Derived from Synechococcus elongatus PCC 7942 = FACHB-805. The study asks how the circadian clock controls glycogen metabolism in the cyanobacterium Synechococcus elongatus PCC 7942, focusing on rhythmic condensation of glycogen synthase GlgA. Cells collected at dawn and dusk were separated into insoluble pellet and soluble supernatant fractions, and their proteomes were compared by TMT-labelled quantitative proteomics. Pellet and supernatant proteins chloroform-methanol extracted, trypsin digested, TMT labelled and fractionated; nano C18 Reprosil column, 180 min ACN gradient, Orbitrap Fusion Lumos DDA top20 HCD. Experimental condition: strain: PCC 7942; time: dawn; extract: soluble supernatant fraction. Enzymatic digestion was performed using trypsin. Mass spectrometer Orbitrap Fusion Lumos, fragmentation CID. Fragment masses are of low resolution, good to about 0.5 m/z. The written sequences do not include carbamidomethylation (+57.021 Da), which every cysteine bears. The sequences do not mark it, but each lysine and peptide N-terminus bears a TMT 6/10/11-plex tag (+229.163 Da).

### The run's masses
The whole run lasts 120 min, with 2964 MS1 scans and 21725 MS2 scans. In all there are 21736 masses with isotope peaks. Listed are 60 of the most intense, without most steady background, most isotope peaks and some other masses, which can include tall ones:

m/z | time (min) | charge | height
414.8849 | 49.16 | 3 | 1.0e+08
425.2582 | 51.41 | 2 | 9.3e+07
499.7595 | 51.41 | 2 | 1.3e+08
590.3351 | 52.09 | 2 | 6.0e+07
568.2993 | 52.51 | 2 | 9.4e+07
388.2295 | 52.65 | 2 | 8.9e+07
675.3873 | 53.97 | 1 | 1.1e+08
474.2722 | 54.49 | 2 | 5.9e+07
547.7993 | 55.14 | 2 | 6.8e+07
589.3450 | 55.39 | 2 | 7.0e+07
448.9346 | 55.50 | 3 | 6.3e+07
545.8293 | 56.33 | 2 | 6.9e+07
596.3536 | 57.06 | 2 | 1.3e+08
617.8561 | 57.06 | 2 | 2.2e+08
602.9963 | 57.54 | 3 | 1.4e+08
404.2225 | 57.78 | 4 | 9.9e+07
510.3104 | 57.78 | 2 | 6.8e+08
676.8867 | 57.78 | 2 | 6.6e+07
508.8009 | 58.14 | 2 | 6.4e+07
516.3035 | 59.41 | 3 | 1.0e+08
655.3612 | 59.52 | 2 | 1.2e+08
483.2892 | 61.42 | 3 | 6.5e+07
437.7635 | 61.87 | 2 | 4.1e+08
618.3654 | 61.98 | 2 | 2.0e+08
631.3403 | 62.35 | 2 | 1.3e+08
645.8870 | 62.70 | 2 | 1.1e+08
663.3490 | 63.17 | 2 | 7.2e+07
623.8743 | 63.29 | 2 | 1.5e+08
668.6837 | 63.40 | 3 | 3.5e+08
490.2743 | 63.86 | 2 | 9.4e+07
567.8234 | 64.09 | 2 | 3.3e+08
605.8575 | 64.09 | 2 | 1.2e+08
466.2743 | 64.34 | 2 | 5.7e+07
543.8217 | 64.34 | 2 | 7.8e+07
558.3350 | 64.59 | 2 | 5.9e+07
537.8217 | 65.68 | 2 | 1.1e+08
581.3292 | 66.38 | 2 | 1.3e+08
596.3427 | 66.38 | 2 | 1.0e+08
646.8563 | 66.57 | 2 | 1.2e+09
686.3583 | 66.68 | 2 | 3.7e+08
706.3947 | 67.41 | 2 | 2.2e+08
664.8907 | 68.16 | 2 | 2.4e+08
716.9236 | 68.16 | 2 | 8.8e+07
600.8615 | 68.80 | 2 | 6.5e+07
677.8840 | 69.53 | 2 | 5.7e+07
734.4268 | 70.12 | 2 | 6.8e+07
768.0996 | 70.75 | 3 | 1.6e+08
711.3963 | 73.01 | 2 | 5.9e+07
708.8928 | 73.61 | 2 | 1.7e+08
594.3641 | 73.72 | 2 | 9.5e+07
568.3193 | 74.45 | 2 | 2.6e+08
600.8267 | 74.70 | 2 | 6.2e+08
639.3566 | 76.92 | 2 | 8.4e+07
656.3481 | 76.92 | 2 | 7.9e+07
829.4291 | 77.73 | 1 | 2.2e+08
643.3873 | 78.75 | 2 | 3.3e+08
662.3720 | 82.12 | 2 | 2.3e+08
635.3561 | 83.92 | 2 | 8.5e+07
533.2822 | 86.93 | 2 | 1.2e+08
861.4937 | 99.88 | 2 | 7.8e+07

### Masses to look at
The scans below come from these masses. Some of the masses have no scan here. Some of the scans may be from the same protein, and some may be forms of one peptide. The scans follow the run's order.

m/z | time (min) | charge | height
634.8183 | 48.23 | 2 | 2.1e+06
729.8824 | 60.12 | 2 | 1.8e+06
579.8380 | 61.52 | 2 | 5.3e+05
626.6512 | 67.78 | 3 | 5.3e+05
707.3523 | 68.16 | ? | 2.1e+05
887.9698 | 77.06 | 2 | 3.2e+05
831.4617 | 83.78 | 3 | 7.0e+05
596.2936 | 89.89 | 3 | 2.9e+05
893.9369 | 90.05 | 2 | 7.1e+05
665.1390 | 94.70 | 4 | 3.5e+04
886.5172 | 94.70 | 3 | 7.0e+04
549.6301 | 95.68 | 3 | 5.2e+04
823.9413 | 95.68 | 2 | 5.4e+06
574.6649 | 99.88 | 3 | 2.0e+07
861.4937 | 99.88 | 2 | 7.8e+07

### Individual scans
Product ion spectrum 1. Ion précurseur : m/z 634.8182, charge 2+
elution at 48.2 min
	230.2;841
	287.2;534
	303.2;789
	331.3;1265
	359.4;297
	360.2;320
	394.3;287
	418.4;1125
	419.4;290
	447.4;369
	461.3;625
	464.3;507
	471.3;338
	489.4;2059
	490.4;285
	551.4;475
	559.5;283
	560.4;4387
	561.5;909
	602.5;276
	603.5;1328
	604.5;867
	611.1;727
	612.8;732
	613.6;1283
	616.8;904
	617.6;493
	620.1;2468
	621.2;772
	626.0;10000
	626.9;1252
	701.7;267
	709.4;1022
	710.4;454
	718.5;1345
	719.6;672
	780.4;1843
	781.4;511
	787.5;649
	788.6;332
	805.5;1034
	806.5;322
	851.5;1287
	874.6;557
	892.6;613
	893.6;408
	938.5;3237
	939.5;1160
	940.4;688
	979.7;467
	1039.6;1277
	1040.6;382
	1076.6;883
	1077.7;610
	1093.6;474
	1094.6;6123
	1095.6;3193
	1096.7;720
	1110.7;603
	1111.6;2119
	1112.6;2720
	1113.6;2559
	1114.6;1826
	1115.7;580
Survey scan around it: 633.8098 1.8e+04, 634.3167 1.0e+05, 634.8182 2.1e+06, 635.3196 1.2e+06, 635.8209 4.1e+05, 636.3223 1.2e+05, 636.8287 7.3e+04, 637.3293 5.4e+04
Ranking:
- TSAAASSSSDR | confident, 99%
Peak identities:
	230.2;841 ?
	287.2;534 ?
	303.2;789 a1
	331.3;1265 b1
	359.4;297 ?
	360.2;320 y3-NH3
	394.3;287 ?
	418.4;1125 b2
	419.4;290 b2 isotope
	447.4;369 ?
	461.3;625 a3
	464.3;507 y4
	471.3;338 b3-H2O
	489.4;2059 b3
	490.4;285 b3 isotope
	551.4;475 y5
	559.5;283 ?
	560.4;4387 b4
	561.5;909 b4 isotope
	602.5;276 ?
	603.5;1328 ?
	604.5;867 ?
	611.1;727 ?
	612.8;732 ?
	613.6;1283 ?
	616.8;904 ?
	617.6;493 ?
	620.1;2468 ?
	621.2;772 ?
	626.0;10000 precursor-H2O^2
	626.9;1252 ?
	701.7;267 ?
	709.4;1022 y7
	710.4;454 y7 isotope
	718.5;1345 b6
	719.6;672 b6 isotope
	780.4;1843 y8
	781.4;511 y8 isotope
	787.5;649 b7-H2O
	788.6;332 b7-H2O isotope
	805.5;1034 b7
	806.5;322 b7 isotope
	851.5;1287 y9
	874.6;557 b8-H2O
	892.6;613 b8
	893.6;408 b8 isotope
	938.5;3237 y10
	939.5;1160 y10 isotope
	940.4;688 ?
	979.7;467 b9
	1039.6;1277 ?
	1040.6;382 ?
	1076.6;883 b10-H2O
	1077.7;610 b10-H2O isotope
	1093.6;474 ?
	1094.6;6123 b10
	1095.6;3193 b10 isotope
	1096.7;720 ?
	1110.7;603 ?
	1111.6;2119 ?
	1112.6;2720 ?
	1113.6;2559 ?
	1114.6;1826 ?
	1115.7;580 ?

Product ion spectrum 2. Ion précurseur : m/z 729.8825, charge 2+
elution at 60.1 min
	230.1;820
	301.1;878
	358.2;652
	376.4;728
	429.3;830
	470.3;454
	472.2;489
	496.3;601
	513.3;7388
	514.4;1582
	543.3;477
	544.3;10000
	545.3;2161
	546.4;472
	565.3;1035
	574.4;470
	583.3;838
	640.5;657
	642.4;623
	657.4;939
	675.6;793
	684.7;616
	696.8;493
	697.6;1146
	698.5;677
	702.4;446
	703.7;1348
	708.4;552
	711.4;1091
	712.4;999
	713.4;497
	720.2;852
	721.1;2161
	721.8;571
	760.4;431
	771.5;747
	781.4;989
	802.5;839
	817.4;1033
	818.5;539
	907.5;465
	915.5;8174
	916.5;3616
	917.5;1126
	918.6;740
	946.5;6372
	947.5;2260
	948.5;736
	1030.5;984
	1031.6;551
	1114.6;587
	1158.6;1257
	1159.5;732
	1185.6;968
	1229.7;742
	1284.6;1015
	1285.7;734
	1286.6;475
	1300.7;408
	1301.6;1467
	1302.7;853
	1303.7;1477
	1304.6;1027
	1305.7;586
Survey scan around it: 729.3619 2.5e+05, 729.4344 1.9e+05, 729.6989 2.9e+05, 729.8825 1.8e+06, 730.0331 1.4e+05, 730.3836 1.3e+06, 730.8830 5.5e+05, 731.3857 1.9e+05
Ranking:
- AGADLCEPAAVR | confident, 99%
Peak identities:
	230.1;820 ?
	301.1;878 b1
	358.2;652 b2
	376.4;728 ?
	429.3;830 b3
	470.3;454 ?
	472.2;489 ?
	496.3;601 y5-NH3
	513.3;7388 y5
	514.4;1582 y5 isotope
	543.3;477 ?
	544.3;10000 b4
	545.3;2161 b4 isotope
	546.4;472 ?
	565.3;1035 ?
	574.4;470 ?
	583.3;838 ?
	640.5;657 ?
	642.4;623 y6
	657.4;939 b5
	675.6;793 ?
	684.7;616 ?
	696.8;493 ?
	697.6;1146 ?
	698.5;677 ?
	702.4;446 ?
	703.7;1348 ?
	708.4;552 ?
	711.4;1091 ?
	712.4;999 ?
	713.4;497 ?
	720.2;852 ?
	721.1;2161 precursor-H2O^2
	721.8;571 ?
	760.4;431 ?
	771.5;747 ?
	781.4;989 ?
	802.5;839 y7
	817.4;1033 b6
	818.5;539 b6 isotope
	907.5;465 ?
	915.5;8174 y8
	916.5;3616 y8 isotope
	917.5;1126 ?
	918.6;740 ?
	946.5;6372 b7
	947.5;2260 b7 isotope
	948.5;736 ?
	1030.5;984 y9
	1031.6;551 y9 isotope
	1114.6;587 b9
	1158.6;1257 y11
	1159.5;732 y11 isotope
	1185.6;968 b10
	1229.7;742 ?
	1284.6;1015 b11
	1285.7;734 b11 isotope
	1286.6;475 ?
	1300.7;408 ?
	1301.6;1467 ?
	1302.7;853 ?
	1303.7;1477 ?
	1304.6;1027 ?
	1305.7;586 ?

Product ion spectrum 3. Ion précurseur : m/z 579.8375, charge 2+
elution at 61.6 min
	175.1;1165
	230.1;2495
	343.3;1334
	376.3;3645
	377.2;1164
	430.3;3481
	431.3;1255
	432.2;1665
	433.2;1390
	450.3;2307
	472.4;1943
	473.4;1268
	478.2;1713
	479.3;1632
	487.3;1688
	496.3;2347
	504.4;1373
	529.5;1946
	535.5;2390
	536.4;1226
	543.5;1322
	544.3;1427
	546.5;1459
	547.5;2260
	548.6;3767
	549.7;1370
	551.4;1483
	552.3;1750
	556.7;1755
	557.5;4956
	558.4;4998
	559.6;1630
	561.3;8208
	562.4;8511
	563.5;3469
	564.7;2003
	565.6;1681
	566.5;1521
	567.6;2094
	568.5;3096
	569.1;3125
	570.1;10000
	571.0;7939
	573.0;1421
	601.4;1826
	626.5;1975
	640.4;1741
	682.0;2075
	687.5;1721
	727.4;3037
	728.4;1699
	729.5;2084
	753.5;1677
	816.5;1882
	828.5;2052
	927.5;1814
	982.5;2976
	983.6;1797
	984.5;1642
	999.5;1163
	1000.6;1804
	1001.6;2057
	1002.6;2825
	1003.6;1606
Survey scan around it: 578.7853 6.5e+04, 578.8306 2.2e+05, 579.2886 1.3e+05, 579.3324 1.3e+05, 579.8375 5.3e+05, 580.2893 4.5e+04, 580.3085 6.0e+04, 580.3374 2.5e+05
Ranking:
- LEEAGVVGR | confident, 99%
Peak identities:
	175.1;1165 y1
	230.1;2495 ?
	343.3;1334 b1
	376.3;3645 ?
	377.2;1164 ?
	430.3;3481 y4
	431.3;1255 y4 isotope
	432.2;1665 ?
	433.2;1390 ?
	450.3;2307 ?
	472.4;1943 b2
	473.4;1268 ?
	478.2;1713 ?
	479.3;1632 ?
	487.3;1688 y5
	496.3;2347 ?
	504.4;1373 ?
	529.5;1946 ?
	535.5;2390 ?
	536.4;1226 ?
	543.5;1322 ?
	544.3;1427 ?
	546.5;1459 ?
	547.5;2260 ?
	548.6;3767 ?
	549.7;1370 ?
	551.4;1483 ?
	552.3;1750 ?
	556.7;1755 ?
	557.5;4956 ?
	558.4;4998 y6
	559.6;1630 y6 isotope
	561.3;8208 ?
	562.4;8511 ?
	563.5;3469 ?
	564.7;2003 ?
	565.6;1681 ?
	566.5;1521 ?
	567.6;2094 ?
	568.5;3096 ?
	569.1;3125 ?
	570.1;10000 ?
	571.0;7939 ?
	573.0;1421 ?
	601.4;1826 b3
	626.5;1975 ?
	640.4;1741 ?
	682.0;2075 ?
	687.5;1721 y7
	727.4;3037 ?
	728.4;1699 ?
	729.5;2084 b5
	753.5;1677 ?
	816.5;1882 y8
	828.5;2052 b6
	927.5;1814 b7
	982.5;2976 ?
	983.6;1797 ?
	984.5;1642 ?
	999.5;1163 ?
	1000.6;1804 ?
	1001.6;2057 ?
	1002.6;2825 ?
	1003.6;1606 ?

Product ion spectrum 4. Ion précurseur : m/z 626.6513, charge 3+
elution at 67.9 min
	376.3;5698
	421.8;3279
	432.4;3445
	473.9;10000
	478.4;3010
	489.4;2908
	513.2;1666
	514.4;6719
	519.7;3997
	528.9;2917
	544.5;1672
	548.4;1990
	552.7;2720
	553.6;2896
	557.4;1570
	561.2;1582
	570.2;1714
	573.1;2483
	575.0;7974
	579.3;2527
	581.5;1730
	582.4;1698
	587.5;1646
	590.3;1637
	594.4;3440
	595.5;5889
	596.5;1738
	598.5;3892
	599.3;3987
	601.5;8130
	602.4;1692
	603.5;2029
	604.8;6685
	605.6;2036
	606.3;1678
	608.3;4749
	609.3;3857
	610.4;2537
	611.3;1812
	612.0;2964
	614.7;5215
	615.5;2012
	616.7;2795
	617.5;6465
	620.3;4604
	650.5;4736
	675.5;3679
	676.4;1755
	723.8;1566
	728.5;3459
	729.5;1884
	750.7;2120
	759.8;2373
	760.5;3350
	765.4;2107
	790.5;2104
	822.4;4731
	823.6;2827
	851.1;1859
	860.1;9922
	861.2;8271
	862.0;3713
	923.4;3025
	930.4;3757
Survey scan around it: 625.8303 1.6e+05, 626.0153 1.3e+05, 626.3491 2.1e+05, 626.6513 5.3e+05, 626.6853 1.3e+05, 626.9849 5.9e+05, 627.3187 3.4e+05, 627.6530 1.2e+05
Ranking:
- VHSECLTGDAFGSLR | confident, 99%
Peak identities:
	376.3;5698 ?
	421.8;3279 b5^2
	432.4;3445 y4
	473.9;10000 ?
	478.4;3010 b6^2
	489.4;2908 ?
	513.2;1666 ?
	514.4;6719 ?
	519.7;3997 ?
	528.9;2917 b7^2
	544.5;1672 ?
	548.4;1990 ?
	552.7;2720 ?
	553.6;2896 b3
	557.4;1570 b8^2
	561.2;1582 ?
	570.2;1714 ?
	573.1;2483 ?
	575.0;7974 ?
	579.3;2527 y5
	581.5;1730 ?
	582.4;1698 ?
	587.5;1646 ?
	590.3;1637 ?
	594.4;3440 ?
	595.5;5889 ?
	596.5;1738 ?
	598.5;3892 ?
	599.3;3987 ?
	601.5;8130 ?
	602.4;1692 ?
	603.5;2029 ?
	604.8;6685 ?
	605.6;2036 ?
	606.3;1678 ?
	608.3;4749 ?
	609.3;3857 ?
	610.4;2537 ?
	611.3;1812 ?
	612.0;2964 ?
	614.7;5215 ?
	615.5;2012 ?
	616.7;2795 ?
	617.5;6465 ?
	620.3;4604 ?
	650.5;4736 y6
	675.5;3679 ?
	676.4;1755 ?
	723.8;1566 ?
	728.5;3459 ?
	729.5;1884 ?
	750.7;2120 ?
	759.8;2373 ?
	760.5;3350 ?
	765.4;2107 y7
	790.5;2104 ?
	822.4;4731 y8
	823.6;2827 ?
	851.1;1859 ?
	860.1;9922 ?
	861.2;8271 ?
	862.0;3713 ?
	923.4;3025 y9
	930.4;3757 ?

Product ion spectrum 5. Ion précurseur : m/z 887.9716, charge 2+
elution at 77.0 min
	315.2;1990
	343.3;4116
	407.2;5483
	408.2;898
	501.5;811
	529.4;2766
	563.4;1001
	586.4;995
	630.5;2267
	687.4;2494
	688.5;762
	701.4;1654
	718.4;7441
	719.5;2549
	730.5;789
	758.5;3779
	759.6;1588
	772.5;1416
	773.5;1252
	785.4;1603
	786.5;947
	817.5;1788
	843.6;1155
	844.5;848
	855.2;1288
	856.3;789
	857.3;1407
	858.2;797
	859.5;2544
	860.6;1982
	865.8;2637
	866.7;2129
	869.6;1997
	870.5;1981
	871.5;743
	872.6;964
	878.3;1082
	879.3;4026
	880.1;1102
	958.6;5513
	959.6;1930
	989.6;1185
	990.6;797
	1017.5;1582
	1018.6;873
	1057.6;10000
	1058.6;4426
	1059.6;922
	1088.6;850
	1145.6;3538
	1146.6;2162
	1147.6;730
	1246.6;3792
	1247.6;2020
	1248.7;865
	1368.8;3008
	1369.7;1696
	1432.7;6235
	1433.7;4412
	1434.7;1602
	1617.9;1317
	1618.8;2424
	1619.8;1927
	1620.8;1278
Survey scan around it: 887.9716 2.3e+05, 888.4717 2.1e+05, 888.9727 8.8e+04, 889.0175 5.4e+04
Ranking:
- IWTGAEAVPVDTMR | confident, 99%
Peak identities:
	315.2;1990 a1
	343.3;4116 b1
	407.2;5483 y3
	408.2;898 y3 isotope
	501.5;811 a2
	529.4;2766 b2
	563.4;1001 ?
	586.4;995 ?
	630.5;2267 b3
	687.4;2494 b4
	688.5;762 b4 isotope
	701.4;1654 y6-NH3
	718.4;7441 y6
	719.5;2549 y6 isotope
	730.5;789 a5
	758.5;3779 b5
	759.6;1588 b5 isotope
	772.5;1416 ?
	773.5;1252 ?
	785.4;1603 ?
	786.5;947 ?
	817.5;1788 y7
	843.6;1155 ?
	844.5;848 ?
	855.2;1288 ?
	856.3;789 ?
	857.3;1407 ?
	858.2;797 ?
	859.5;2544 a6
	860.6;1982 ?
	865.8;2637 ?
	866.7;2129 ?
	869.6;1997 b6-H2O
	870.5;1981 ?
	871.5;743 ?
	872.6;964 ?
	878.3;1082 ?
	879.3;4026 precursor-H2O^2
	880.1;1102 ?
	958.6;5513 b7
	959.6;1930 b7 isotope
	989.6;1185 ?
	990.6;797 ?
	1017.5;1582 y9
	1018.6;873 y9 isotope
	1057.6;10000 b8
	1058.6;4426 b8 isotope
	1059.6;922 ?
	1088.6;850 y10
	1145.6;3538 y11
	1146.6;2162 y11 isotope
	1147.6;730 ?
	1246.6;3792 y12
	1247.6;2020 y12 isotope
	1248.7;865 ?
	1368.8;3008 b11
	1369.7;1696 b11 isotope
	1432.7;6235 y13
	1433.7;4412 y13 isotope
	1434.7;1602 ?
	1617.9;1317 ?
	1618.8;2424 ?
	1619.8;1927 ?
	1620.8;1278 ?

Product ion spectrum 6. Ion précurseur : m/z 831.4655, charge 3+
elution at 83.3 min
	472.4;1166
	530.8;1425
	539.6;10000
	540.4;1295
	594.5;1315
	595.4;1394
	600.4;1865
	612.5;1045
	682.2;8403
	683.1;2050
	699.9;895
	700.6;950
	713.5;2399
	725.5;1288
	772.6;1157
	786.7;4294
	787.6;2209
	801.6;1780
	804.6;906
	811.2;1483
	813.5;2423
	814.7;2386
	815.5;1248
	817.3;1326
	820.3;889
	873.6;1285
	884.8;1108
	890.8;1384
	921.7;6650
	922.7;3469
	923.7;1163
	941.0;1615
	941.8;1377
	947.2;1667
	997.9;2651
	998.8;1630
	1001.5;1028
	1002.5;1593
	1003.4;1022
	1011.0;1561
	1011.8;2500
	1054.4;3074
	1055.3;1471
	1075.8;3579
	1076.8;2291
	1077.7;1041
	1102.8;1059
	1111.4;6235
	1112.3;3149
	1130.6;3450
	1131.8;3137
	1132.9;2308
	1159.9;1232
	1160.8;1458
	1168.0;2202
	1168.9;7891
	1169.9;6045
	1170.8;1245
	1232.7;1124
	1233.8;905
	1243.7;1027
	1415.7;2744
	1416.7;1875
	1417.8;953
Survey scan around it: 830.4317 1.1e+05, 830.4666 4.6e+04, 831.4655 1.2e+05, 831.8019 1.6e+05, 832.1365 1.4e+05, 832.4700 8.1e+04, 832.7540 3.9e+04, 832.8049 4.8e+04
Ranking:
- LEQLCQEIGDRPVILLNPR | confident, 99%
Peak identities:
	472.4;1166 b2
	530.8;1425 ?
	539.6;10000 y9^2
	540.4;1295 ?
	594.5;1315 y5-H2O or y15^3
	595.4;1394 y5-NH3
	600.4;1865 b3
	612.5;1045 y5
	682.2;8403 y12^2
	683.1;2050 ?
	699.9;895 ?
	700.6;950 ?
	713.5;2399 b4
	725.5;1288 y6
	772.6;1157 ?
	786.7;4294 b11^2
	787.6;2209 ?
	801.6;1780 ?
	804.6;906 ?
	811.2;1483 ?
	813.5;2423 ?
	814.7;2386 ?
	815.5;1248 ?
	817.3;1326 ?
	820.3;889 ?
	873.6;1285 b5
	884.8;1108 b13^2
	890.8;1384 y15^2
	921.7;6650 y8
	922.7;3469 y8 isotope
	923.7;1163 ?
	941.0;1615 b14^2
	941.8;1377 ?
	947.2;1667 y16^2
	997.9;2651 b15^2
	998.8;1630 ?
	1001.5;1028 b6
	1002.5;1593 ?
	1003.4;1022 ?
	1011.0;1561 y17^2
	1011.8;2500 ?
	1054.4;3074 b16^2
	1055.3;1471 ?
	1075.8;3579 y18^2
	1076.8;2291 ?
	1077.7;1041 ?
	1102.8;1059 ?
	1111.4;6235 b17^2
	1112.3;3149 ?
	1130.6;3450 b7
	1131.8;3137 ?
	1132.9;2308 ?
	1159.9;1232 b18^2
	1160.8;1458 ?
	1168.0;2202 ?
	1168.9;7891 ?
	1169.9;6045 ?
	1170.8;1245 ?
	1232.7;1124 ?
	1233.8;905 ?
	1243.7;1027 b8
	1415.7;2744 b10
	1416.7;1875 b10 isotope
	1417.8;953 ?

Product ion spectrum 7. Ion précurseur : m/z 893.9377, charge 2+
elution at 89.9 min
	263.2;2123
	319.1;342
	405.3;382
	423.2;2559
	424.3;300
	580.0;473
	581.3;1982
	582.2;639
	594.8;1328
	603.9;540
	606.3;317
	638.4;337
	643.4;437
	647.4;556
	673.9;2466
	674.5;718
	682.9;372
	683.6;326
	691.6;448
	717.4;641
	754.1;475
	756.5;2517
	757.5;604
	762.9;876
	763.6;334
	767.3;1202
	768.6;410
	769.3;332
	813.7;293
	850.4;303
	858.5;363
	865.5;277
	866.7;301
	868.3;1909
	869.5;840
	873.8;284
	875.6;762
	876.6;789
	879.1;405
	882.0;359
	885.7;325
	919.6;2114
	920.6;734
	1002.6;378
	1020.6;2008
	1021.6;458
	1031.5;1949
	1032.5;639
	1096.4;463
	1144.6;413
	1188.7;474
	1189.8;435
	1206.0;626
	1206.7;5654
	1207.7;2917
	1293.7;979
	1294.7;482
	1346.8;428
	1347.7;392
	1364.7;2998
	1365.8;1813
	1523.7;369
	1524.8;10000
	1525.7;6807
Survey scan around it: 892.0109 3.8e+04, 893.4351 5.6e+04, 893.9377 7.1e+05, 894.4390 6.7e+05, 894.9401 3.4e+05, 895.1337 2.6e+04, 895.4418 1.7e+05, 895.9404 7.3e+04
Ranking:
- ANVEIYTWSACPF | confident, 99%
Peak identities:
	263.2;2123 y2
	319.1;342 ?
	405.3;382 y3-H2O
	423.2;2559 y3
	424.3;300 y3 isotope
	580.0;473 ?
	581.3;1982 y5
	582.2;639 y5 isotope
	594.8;1328 ?
	603.9;540 ?
	606.3;317 ?
	638.4;337 ?
	643.4;437 b4
	647.4;556 ?
	673.9;2466 ?
	674.5;718 ?
	682.9;372 ?
	683.6;326 ?
	691.6;448 ?
	717.4;641 ?
	754.1;475 ?
	756.5;2517 b5
	757.5;604 b5 isotope
	762.9;876 ?
	763.6;334 ?
	767.3;1202 y6
	768.6;410 ?
	769.3;332 ?
	813.7;293 ?
	850.4;303 y7-H2O
	858.5;363 ?
	865.5;277 ?
	866.7;301 ?
	868.3;1909 y7
	869.5;840 y7 isotope
	873.8;284 ?
	875.6;762 ?
	876.6;789 ?
	879.1;405 ?
	882.0;359 ?
	885.7;325 ?
	919.6;2114 b6
	920.6;734 b6 isotope
	1002.6;378 b7-H2O
	1020.6;2008 b7
	1021.6;458 b7 isotope
	1031.5;1949 y8
	1032.5;639 y8 isotope
	1096.4;463 ?
	1144.6;413 y9
	1188.7;474 b8-H2O
	1189.8;435 ?
	1206.0;626 ?
	1206.7;5654 b8
	1207.7;2917 b8 isotope
	1293.7;979 b9
	1294.7;482 b9 isotope
	1346.8;428 b10-H2O
	1347.7;392 ?
	1364.7;2998 b10
	1365.8;1813 b10 isotope
	1523.7;369 ?
	1524.8;10000 b11
	1525.7;6807 b11 isotope

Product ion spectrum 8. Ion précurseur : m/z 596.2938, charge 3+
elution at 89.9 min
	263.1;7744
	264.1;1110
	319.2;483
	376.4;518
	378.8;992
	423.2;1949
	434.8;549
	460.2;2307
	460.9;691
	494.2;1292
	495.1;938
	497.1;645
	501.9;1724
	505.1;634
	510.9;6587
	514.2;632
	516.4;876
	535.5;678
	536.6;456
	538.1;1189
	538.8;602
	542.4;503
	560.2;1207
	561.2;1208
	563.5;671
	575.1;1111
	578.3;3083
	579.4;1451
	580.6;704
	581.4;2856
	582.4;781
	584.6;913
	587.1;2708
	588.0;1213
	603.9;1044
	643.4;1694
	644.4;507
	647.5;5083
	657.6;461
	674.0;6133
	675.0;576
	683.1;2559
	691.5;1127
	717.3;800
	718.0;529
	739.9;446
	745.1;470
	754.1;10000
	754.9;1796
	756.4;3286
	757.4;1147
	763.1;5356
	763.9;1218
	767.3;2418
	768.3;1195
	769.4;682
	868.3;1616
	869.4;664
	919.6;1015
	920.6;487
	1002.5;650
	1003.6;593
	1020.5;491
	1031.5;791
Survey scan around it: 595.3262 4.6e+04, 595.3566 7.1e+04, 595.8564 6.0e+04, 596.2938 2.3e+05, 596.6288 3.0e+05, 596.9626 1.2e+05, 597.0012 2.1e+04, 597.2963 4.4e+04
The same neutral mass as scan 7, at another charge and at about the same time. The peaks in common include scan 7's b6, b7, y2, y3, y5, y6, y7 and y8.
Ranking:
- ANVEIYTWSACPF | confident, 99%
Peak identities:
	263.1;7744 y2
	264.1;1110 ?
	319.2;483 ?
	376.4;518 ?
	378.8;992 b5^2
	423.2;1949 y3
	434.8;549 ?
	460.2;2307 b6^2
	460.9;691 ?
	494.2;1292 y4
	495.1;938 ?
	497.1;645 ?
	501.9;1724 b7-H2O^2
	505.1;634 ?
	510.9;6587 b7^2
	514.2;632 b3
	516.4;876 ?
	535.5;678 ?
	536.6;456 ?
	538.1;1189 ?
	538.8;602 ?
	542.4;503 ?
	560.2;1207 ?
	561.2;1208 ?
	563.5;671 ?
	575.1;1111 ?
	578.3;3083 ?
	579.4;1451 ?
	580.6;704 ?
	581.4;2856 y5
	582.4;781 y5 isotope
	584.6;913 ?
	587.1;2708 ?
	588.0;1213 ?
	603.9;1044 b8^2
	643.4;1694 b4
	644.4;507 b4 isotope
	647.5;5083 b9^2
	657.6;461 ?
	674.0;6133 b10-H2O^2
	675.0;576 ?
	683.1;2559 b10^2
	691.5;1127 ?
	717.3;800 ?
	718.0;529 ?
	739.9;446 ?
	745.1;470 ?
	754.1;10000 b11-H2O^2
	754.9;1796 ?
	756.4;3286 b5
	757.4;1147 b5 isotope
	763.1;5356 b11^2
	763.9;1218 ?
	767.3;2418 y6
	768.3;1195 y6 isotope
	769.4;682 ?
	868.3;1616 y7
	869.4;664 y7 isotope
	919.6;1015 b6
	920.6;487 b6 isotope
	1002.5;650 b7-H2O
	1003.6;593 ?
	1020.5;491 b7
	1031.5;791 y8

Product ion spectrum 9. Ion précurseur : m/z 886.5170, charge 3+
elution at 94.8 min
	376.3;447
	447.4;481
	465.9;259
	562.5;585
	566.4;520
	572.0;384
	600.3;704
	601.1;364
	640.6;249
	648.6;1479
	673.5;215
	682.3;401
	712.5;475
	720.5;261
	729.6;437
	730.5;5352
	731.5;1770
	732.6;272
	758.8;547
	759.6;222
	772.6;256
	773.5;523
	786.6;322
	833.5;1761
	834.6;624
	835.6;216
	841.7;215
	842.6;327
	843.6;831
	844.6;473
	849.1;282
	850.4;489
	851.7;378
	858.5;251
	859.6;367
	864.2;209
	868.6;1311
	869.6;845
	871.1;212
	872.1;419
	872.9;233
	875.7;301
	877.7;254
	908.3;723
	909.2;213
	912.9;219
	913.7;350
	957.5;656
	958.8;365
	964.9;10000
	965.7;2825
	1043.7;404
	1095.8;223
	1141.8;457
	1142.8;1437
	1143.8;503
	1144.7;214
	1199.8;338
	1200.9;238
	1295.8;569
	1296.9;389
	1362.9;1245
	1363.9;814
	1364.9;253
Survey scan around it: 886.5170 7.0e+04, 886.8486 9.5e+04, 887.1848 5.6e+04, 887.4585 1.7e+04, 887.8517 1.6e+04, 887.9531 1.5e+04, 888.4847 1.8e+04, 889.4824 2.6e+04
Ranking:
- VEYVLPLVGYPLQNLPAN(+0.98)AK | probable, 95%
Peak identities:
	376.3;447 y1
	447.4;481 y2
	465.9;259 ?
	562.5;585 y3
	566.4;520 ?
	572.0;384 ?
	600.3;704 ?
	601.1;364 ?
	640.6;249 ?
	648.6;1479 y10^2
	673.5;215 ?
	682.3;401 ?
	712.5;475 y5-H2O
	720.5;261 b4
	729.6;437 ?
	730.5;5352 y5
	731.5;1770 y5 isotope
	732.6;272 ?
	758.8;547 ?
	759.6;222 ?
	772.6;256 ?
	773.5;523 ?
	786.6;322 ?
	833.5;1761 b5
	834.6;624 b5 isotope
	835.6;216 ?
	841.7;215 ?
	842.6;327 ?
	843.6;831 y6
	844.6;473 y6 isotope
	849.1;282 ?
	850.4;489 ?
	851.7;378 ?
	858.5;251 ?
	859.6;367 ?
	864.2;209 ?
	868.6;1311 ?
	869.6;845 ?
	871.1;212 ?
	872.1;419 ?
	872.9;233 ?
	875.7;301 ?
	877.7;254 ?
	908.3;723 ?
	909.2;213 ?
	912.9;219 ?
	913.7;350 ?
	957.5;656 y7
	958.8;365 ?
	964.9;10000 b15^2
	965.7;2825 ?
	1043.7;404 b7
	1095.8;223 ?
	1141.8;457 b19^2
	1142.8;1437 b8
	1143.8;503 b8 isotope
	1144.7;214 ?
	1199.8;338 b9
	1200.9;238 b9 isotope
	1295.8;569 y10
	1296.9;389 y10 isotope
	1362.9;1245 b10
	1363.9;814 b10 isotope
	1364.9;253 ?

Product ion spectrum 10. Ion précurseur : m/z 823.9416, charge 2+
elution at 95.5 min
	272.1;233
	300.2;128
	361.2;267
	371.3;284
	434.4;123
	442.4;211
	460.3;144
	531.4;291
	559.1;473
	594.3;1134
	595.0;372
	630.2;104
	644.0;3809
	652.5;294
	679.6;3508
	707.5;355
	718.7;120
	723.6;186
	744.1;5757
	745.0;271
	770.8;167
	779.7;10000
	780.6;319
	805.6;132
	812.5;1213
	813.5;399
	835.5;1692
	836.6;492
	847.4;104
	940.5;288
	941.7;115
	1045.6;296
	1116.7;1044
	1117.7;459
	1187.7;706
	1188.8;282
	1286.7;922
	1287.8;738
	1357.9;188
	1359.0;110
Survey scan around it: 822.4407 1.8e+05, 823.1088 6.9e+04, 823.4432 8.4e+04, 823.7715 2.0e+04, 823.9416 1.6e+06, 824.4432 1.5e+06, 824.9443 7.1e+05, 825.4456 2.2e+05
Ranking:
- GFSWQPLAAVAEAA | confident, 99%
Peak identities:
	272.1;233 y3-H2O
	300.2;128 ?
	361.2;267 y4
	371.3;284 ?
	434.4;123 b2
	442.4;211 y5-H2O
	460.3;144 y5
	531.4;291 y6
	559.1;473 ?
	594.3;1134 ?
	595.0;372 ?
	630.2;104 ?
	644.0;3809 ?
	652.5;294 ?
	679.6;3508 ?
	707.5;355 b4
	718.7;120 ?
	723.6;186 ?
	744.1;5757 ?
	745.0;271 ?
	770.8;167 ?
	779.7;10000 ?
	780.6;319 ?
	805.6;132 ?
	812.5;1213 y9
	813.5;399 y9 isotope
	835.5;1692 b5
	836.6;492 b5 isotope
	847.4;104 ?
	940.5;288 y10
	941.7;115 y10 isotope
	1045.6;296 b7
	1116.7;1044 b8
	1117.7;459 b8 isotope
	1187.7;706 b9
	1188.8;282 b9 isotope
	1286.7;922 b10
	1287.8;738 b10 isotope
	1357.9;188 ?
	1359.0;110 ?

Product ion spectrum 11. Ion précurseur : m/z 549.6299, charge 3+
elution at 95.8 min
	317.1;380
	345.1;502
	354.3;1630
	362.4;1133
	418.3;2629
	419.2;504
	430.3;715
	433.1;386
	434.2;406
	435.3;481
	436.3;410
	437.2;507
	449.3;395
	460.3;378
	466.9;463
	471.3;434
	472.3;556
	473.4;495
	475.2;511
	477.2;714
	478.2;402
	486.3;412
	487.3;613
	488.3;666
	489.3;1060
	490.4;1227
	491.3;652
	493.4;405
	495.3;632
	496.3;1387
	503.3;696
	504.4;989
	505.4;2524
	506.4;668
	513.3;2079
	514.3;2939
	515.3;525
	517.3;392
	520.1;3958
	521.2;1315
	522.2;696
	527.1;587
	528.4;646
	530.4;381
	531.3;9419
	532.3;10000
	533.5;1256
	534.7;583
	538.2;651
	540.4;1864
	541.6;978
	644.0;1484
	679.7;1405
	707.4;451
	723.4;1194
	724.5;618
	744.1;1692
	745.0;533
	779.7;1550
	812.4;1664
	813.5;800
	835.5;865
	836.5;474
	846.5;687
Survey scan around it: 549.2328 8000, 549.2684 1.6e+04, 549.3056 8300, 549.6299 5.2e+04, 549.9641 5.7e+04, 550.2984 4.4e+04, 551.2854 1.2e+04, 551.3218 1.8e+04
The same neutral mass as scan 10, at another charge and at about the same time. Recurring here: scan 10's b2, b4, b5, y5, y6 and y9.
Ranking:
- GFSWQPLAAVAEAA | probable, 90%
Peak identities:
	317.1;380 ?
	345.1;502 ?
	354.3;1630 ?
	362.4;1133 ?
	418.3;2629 ?
	419.2;504 ?
	430.3;715 ?
	433.1;386 ?
	434.2;406 b2
	435.3;481 ?
	436.3;410 ?
	437.2;507 ?
	449.3;395 ?
	460.3;378 y5
	466.9;463 ?
	471.3;434 ?
	472.3;556 ?
	473.4;495 ?
	475.2;511 ?
	477.2;714 ?
	478.2;402 ?
	486.3;412 ?
	487.3;613 ?
	488.3;666 ?
	489.3;1060 ?
	490.4;1227 ?
	491.3;652 ?
	493.4;405 ?
	495.3;632 ?
	496.3;1387 ?
	503.3;696 b3-H2O
	504.4;989 ?
	505.4;2524 ?
	506.4;668 ?
	513.3;2079 y6-H2O
	514.3;2939 ?
	515.3;525 ?
	517.3;392 ?
	520.1;3958 ?
	521.2;1315 ?
	522.2;696 ?
	527.1;587 ?
	528.4;646 ?
	530.4;381 ?
	531.3;9419 y6
	532.3;10000 ?
	533.5;1256 ?
	534.7;583 ?
	538.2;651 ?
	540.4;1864 ?
	541.6;978 ?
	644.0;1484 b10^2
	679.7;1405 b11^2
	707.4;451 b4
	723.4;1194 ?
	724.5;618 ?
	744.1;1692 b12^2
	745.0;533 ?
	779.7;1550 b13^2
	812.4;1664 y9
	813.5;800 y9 isotope
	835.5;865 b5
	836.5;474 b5 isotope
	846.5;687 ?

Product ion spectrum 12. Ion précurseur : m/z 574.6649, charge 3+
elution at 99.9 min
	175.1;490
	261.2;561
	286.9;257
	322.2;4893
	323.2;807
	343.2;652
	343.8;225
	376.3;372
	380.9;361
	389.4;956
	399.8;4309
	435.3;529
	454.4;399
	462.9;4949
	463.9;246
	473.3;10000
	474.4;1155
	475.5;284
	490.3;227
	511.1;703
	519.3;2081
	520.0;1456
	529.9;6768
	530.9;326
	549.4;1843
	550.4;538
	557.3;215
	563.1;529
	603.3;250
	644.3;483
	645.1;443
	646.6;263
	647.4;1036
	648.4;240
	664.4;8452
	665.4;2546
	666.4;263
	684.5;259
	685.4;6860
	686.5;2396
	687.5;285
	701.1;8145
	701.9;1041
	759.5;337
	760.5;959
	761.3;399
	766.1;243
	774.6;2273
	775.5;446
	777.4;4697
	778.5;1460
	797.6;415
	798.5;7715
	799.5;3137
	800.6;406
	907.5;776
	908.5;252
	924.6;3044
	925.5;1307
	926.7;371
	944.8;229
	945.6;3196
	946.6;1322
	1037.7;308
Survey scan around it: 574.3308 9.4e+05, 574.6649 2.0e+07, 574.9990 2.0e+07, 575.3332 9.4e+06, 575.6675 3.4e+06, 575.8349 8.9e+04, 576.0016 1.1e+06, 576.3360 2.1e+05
Ranking:
- QDVLLFIDNIFR | confident, 99%
Peak identities:
	175.1;490 y1
	261.2;561 ?
	286.9;257 ?
	322.2;4893 y2
	323.2;807 ?
	343.2;652 ?
	343.8;225 ?
	376.3;372 ?
	380.9;361 ?
	389.4;956 y6^2
	399.8;4309 b5^2
	435.3;529 y3
	454.4;399 ?
	462.9;4949 y7^2
	463.9;246 ?
	473.3;10000 b6^2 or b2
	474.4;1155 ?
	475.5;284 ?
	490.3;227 ?
	511.1;703 ?
	519.3;2081 y8^2
	520.0;1456 ?
	529.9;6768 b7^2
	530.9;326 ?
	549.4;1843 y4
	550.4;538 y4 isotope
	557.3;215 ?
	563.1;529 ?
	603.3;250 ?
	644.3;483 ?
	645.1;443 ?
	646.6;263 ?
	647.4;1036 y5-NH3
	648.4;240 y5-NH3 isotope
	664.4;8452 y5
	665.4;2546 y5 isotope
	666.4;263 ?
	684.5;259 ?
	685.4;6860 b4
	686.5;2396 b4 isotope
	687.5;285 ?
	701.1;8145 b10^2
	701.9;1041 ?
	759.5;337 ?
	760.5;959 y6-NH3
	761.3;399 y6-NH3 isotope
	766.1;243 ?
	774.6;2273 b11^2
	775.5;446 ?
	777.4;4697 y6
	778.5;1460 y6 isotope
	797.6;415 ?
	798.5;7715 b5
	799.5;3137 b5 isotope
	800.6;406 ?
	907.5;776 y7-NH3
	908.5;252 y7-NH3 isotope
	924.6;3044 y7
	925.5;1307 y7 isotope
	926.7;371 ?
	944.8;229 ?
	945.6;3196 b6
	946.6;1322 b6 isotope
	1037.7;308 y8

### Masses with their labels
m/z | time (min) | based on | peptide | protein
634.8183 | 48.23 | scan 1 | TSAAASSSSDR | rnj
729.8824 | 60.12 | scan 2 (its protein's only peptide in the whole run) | AGADLCEPAAVR | L-aspartate oxidase (Q31M08) (rests on one peptide)
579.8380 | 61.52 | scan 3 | LEEAGVVGR | rnj
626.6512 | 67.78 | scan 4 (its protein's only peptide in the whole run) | VHSECLTGDAFGSLR | ribBA (rests on one peptide)
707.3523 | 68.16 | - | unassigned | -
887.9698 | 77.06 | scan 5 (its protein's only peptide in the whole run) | IWTGAEAVPVDTMR | aroE (rests on one peptide)
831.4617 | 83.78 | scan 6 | LEQLCQEIGDRPVILLNPR | DUF1995 domain-containing protein (Q31LV9)
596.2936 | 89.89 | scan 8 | ANVEIYTWSACPF | Glutaredoxin (Q31KR6)
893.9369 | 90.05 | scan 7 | ANVEIYTWSACPF | Glutaredoxin (Q31KR6)
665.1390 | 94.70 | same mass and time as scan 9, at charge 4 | VEYVLPLVGYPLQNLPAN(+0.98)AK | ndhN
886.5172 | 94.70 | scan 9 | VEYVLPLVGYPLQNLPAN(+0.98)AK | ndhN
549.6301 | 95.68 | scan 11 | GFSWQPLAAVAEAA | ndhN
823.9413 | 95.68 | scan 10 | GFSWQPLAAVAEAA | ndhN
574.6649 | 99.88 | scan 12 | QDVLLFIDNIFR | atpD
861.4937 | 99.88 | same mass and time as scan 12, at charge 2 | QDVLLFIDNIFR | atpD

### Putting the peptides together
- Scans 1 and 3: 2 peptides of Ribonuclease J (rnj, Q31M43). These scans cover residues 12-22 and 123-131 of its 609 residues.
- Scans 9, 10 and 11: 2 peptides of NAD(P)H-quinone oxidoreductase subunit N (ndhN, Q31L05). These scans cover residues 85-104 and 145-158 of its 158 residues.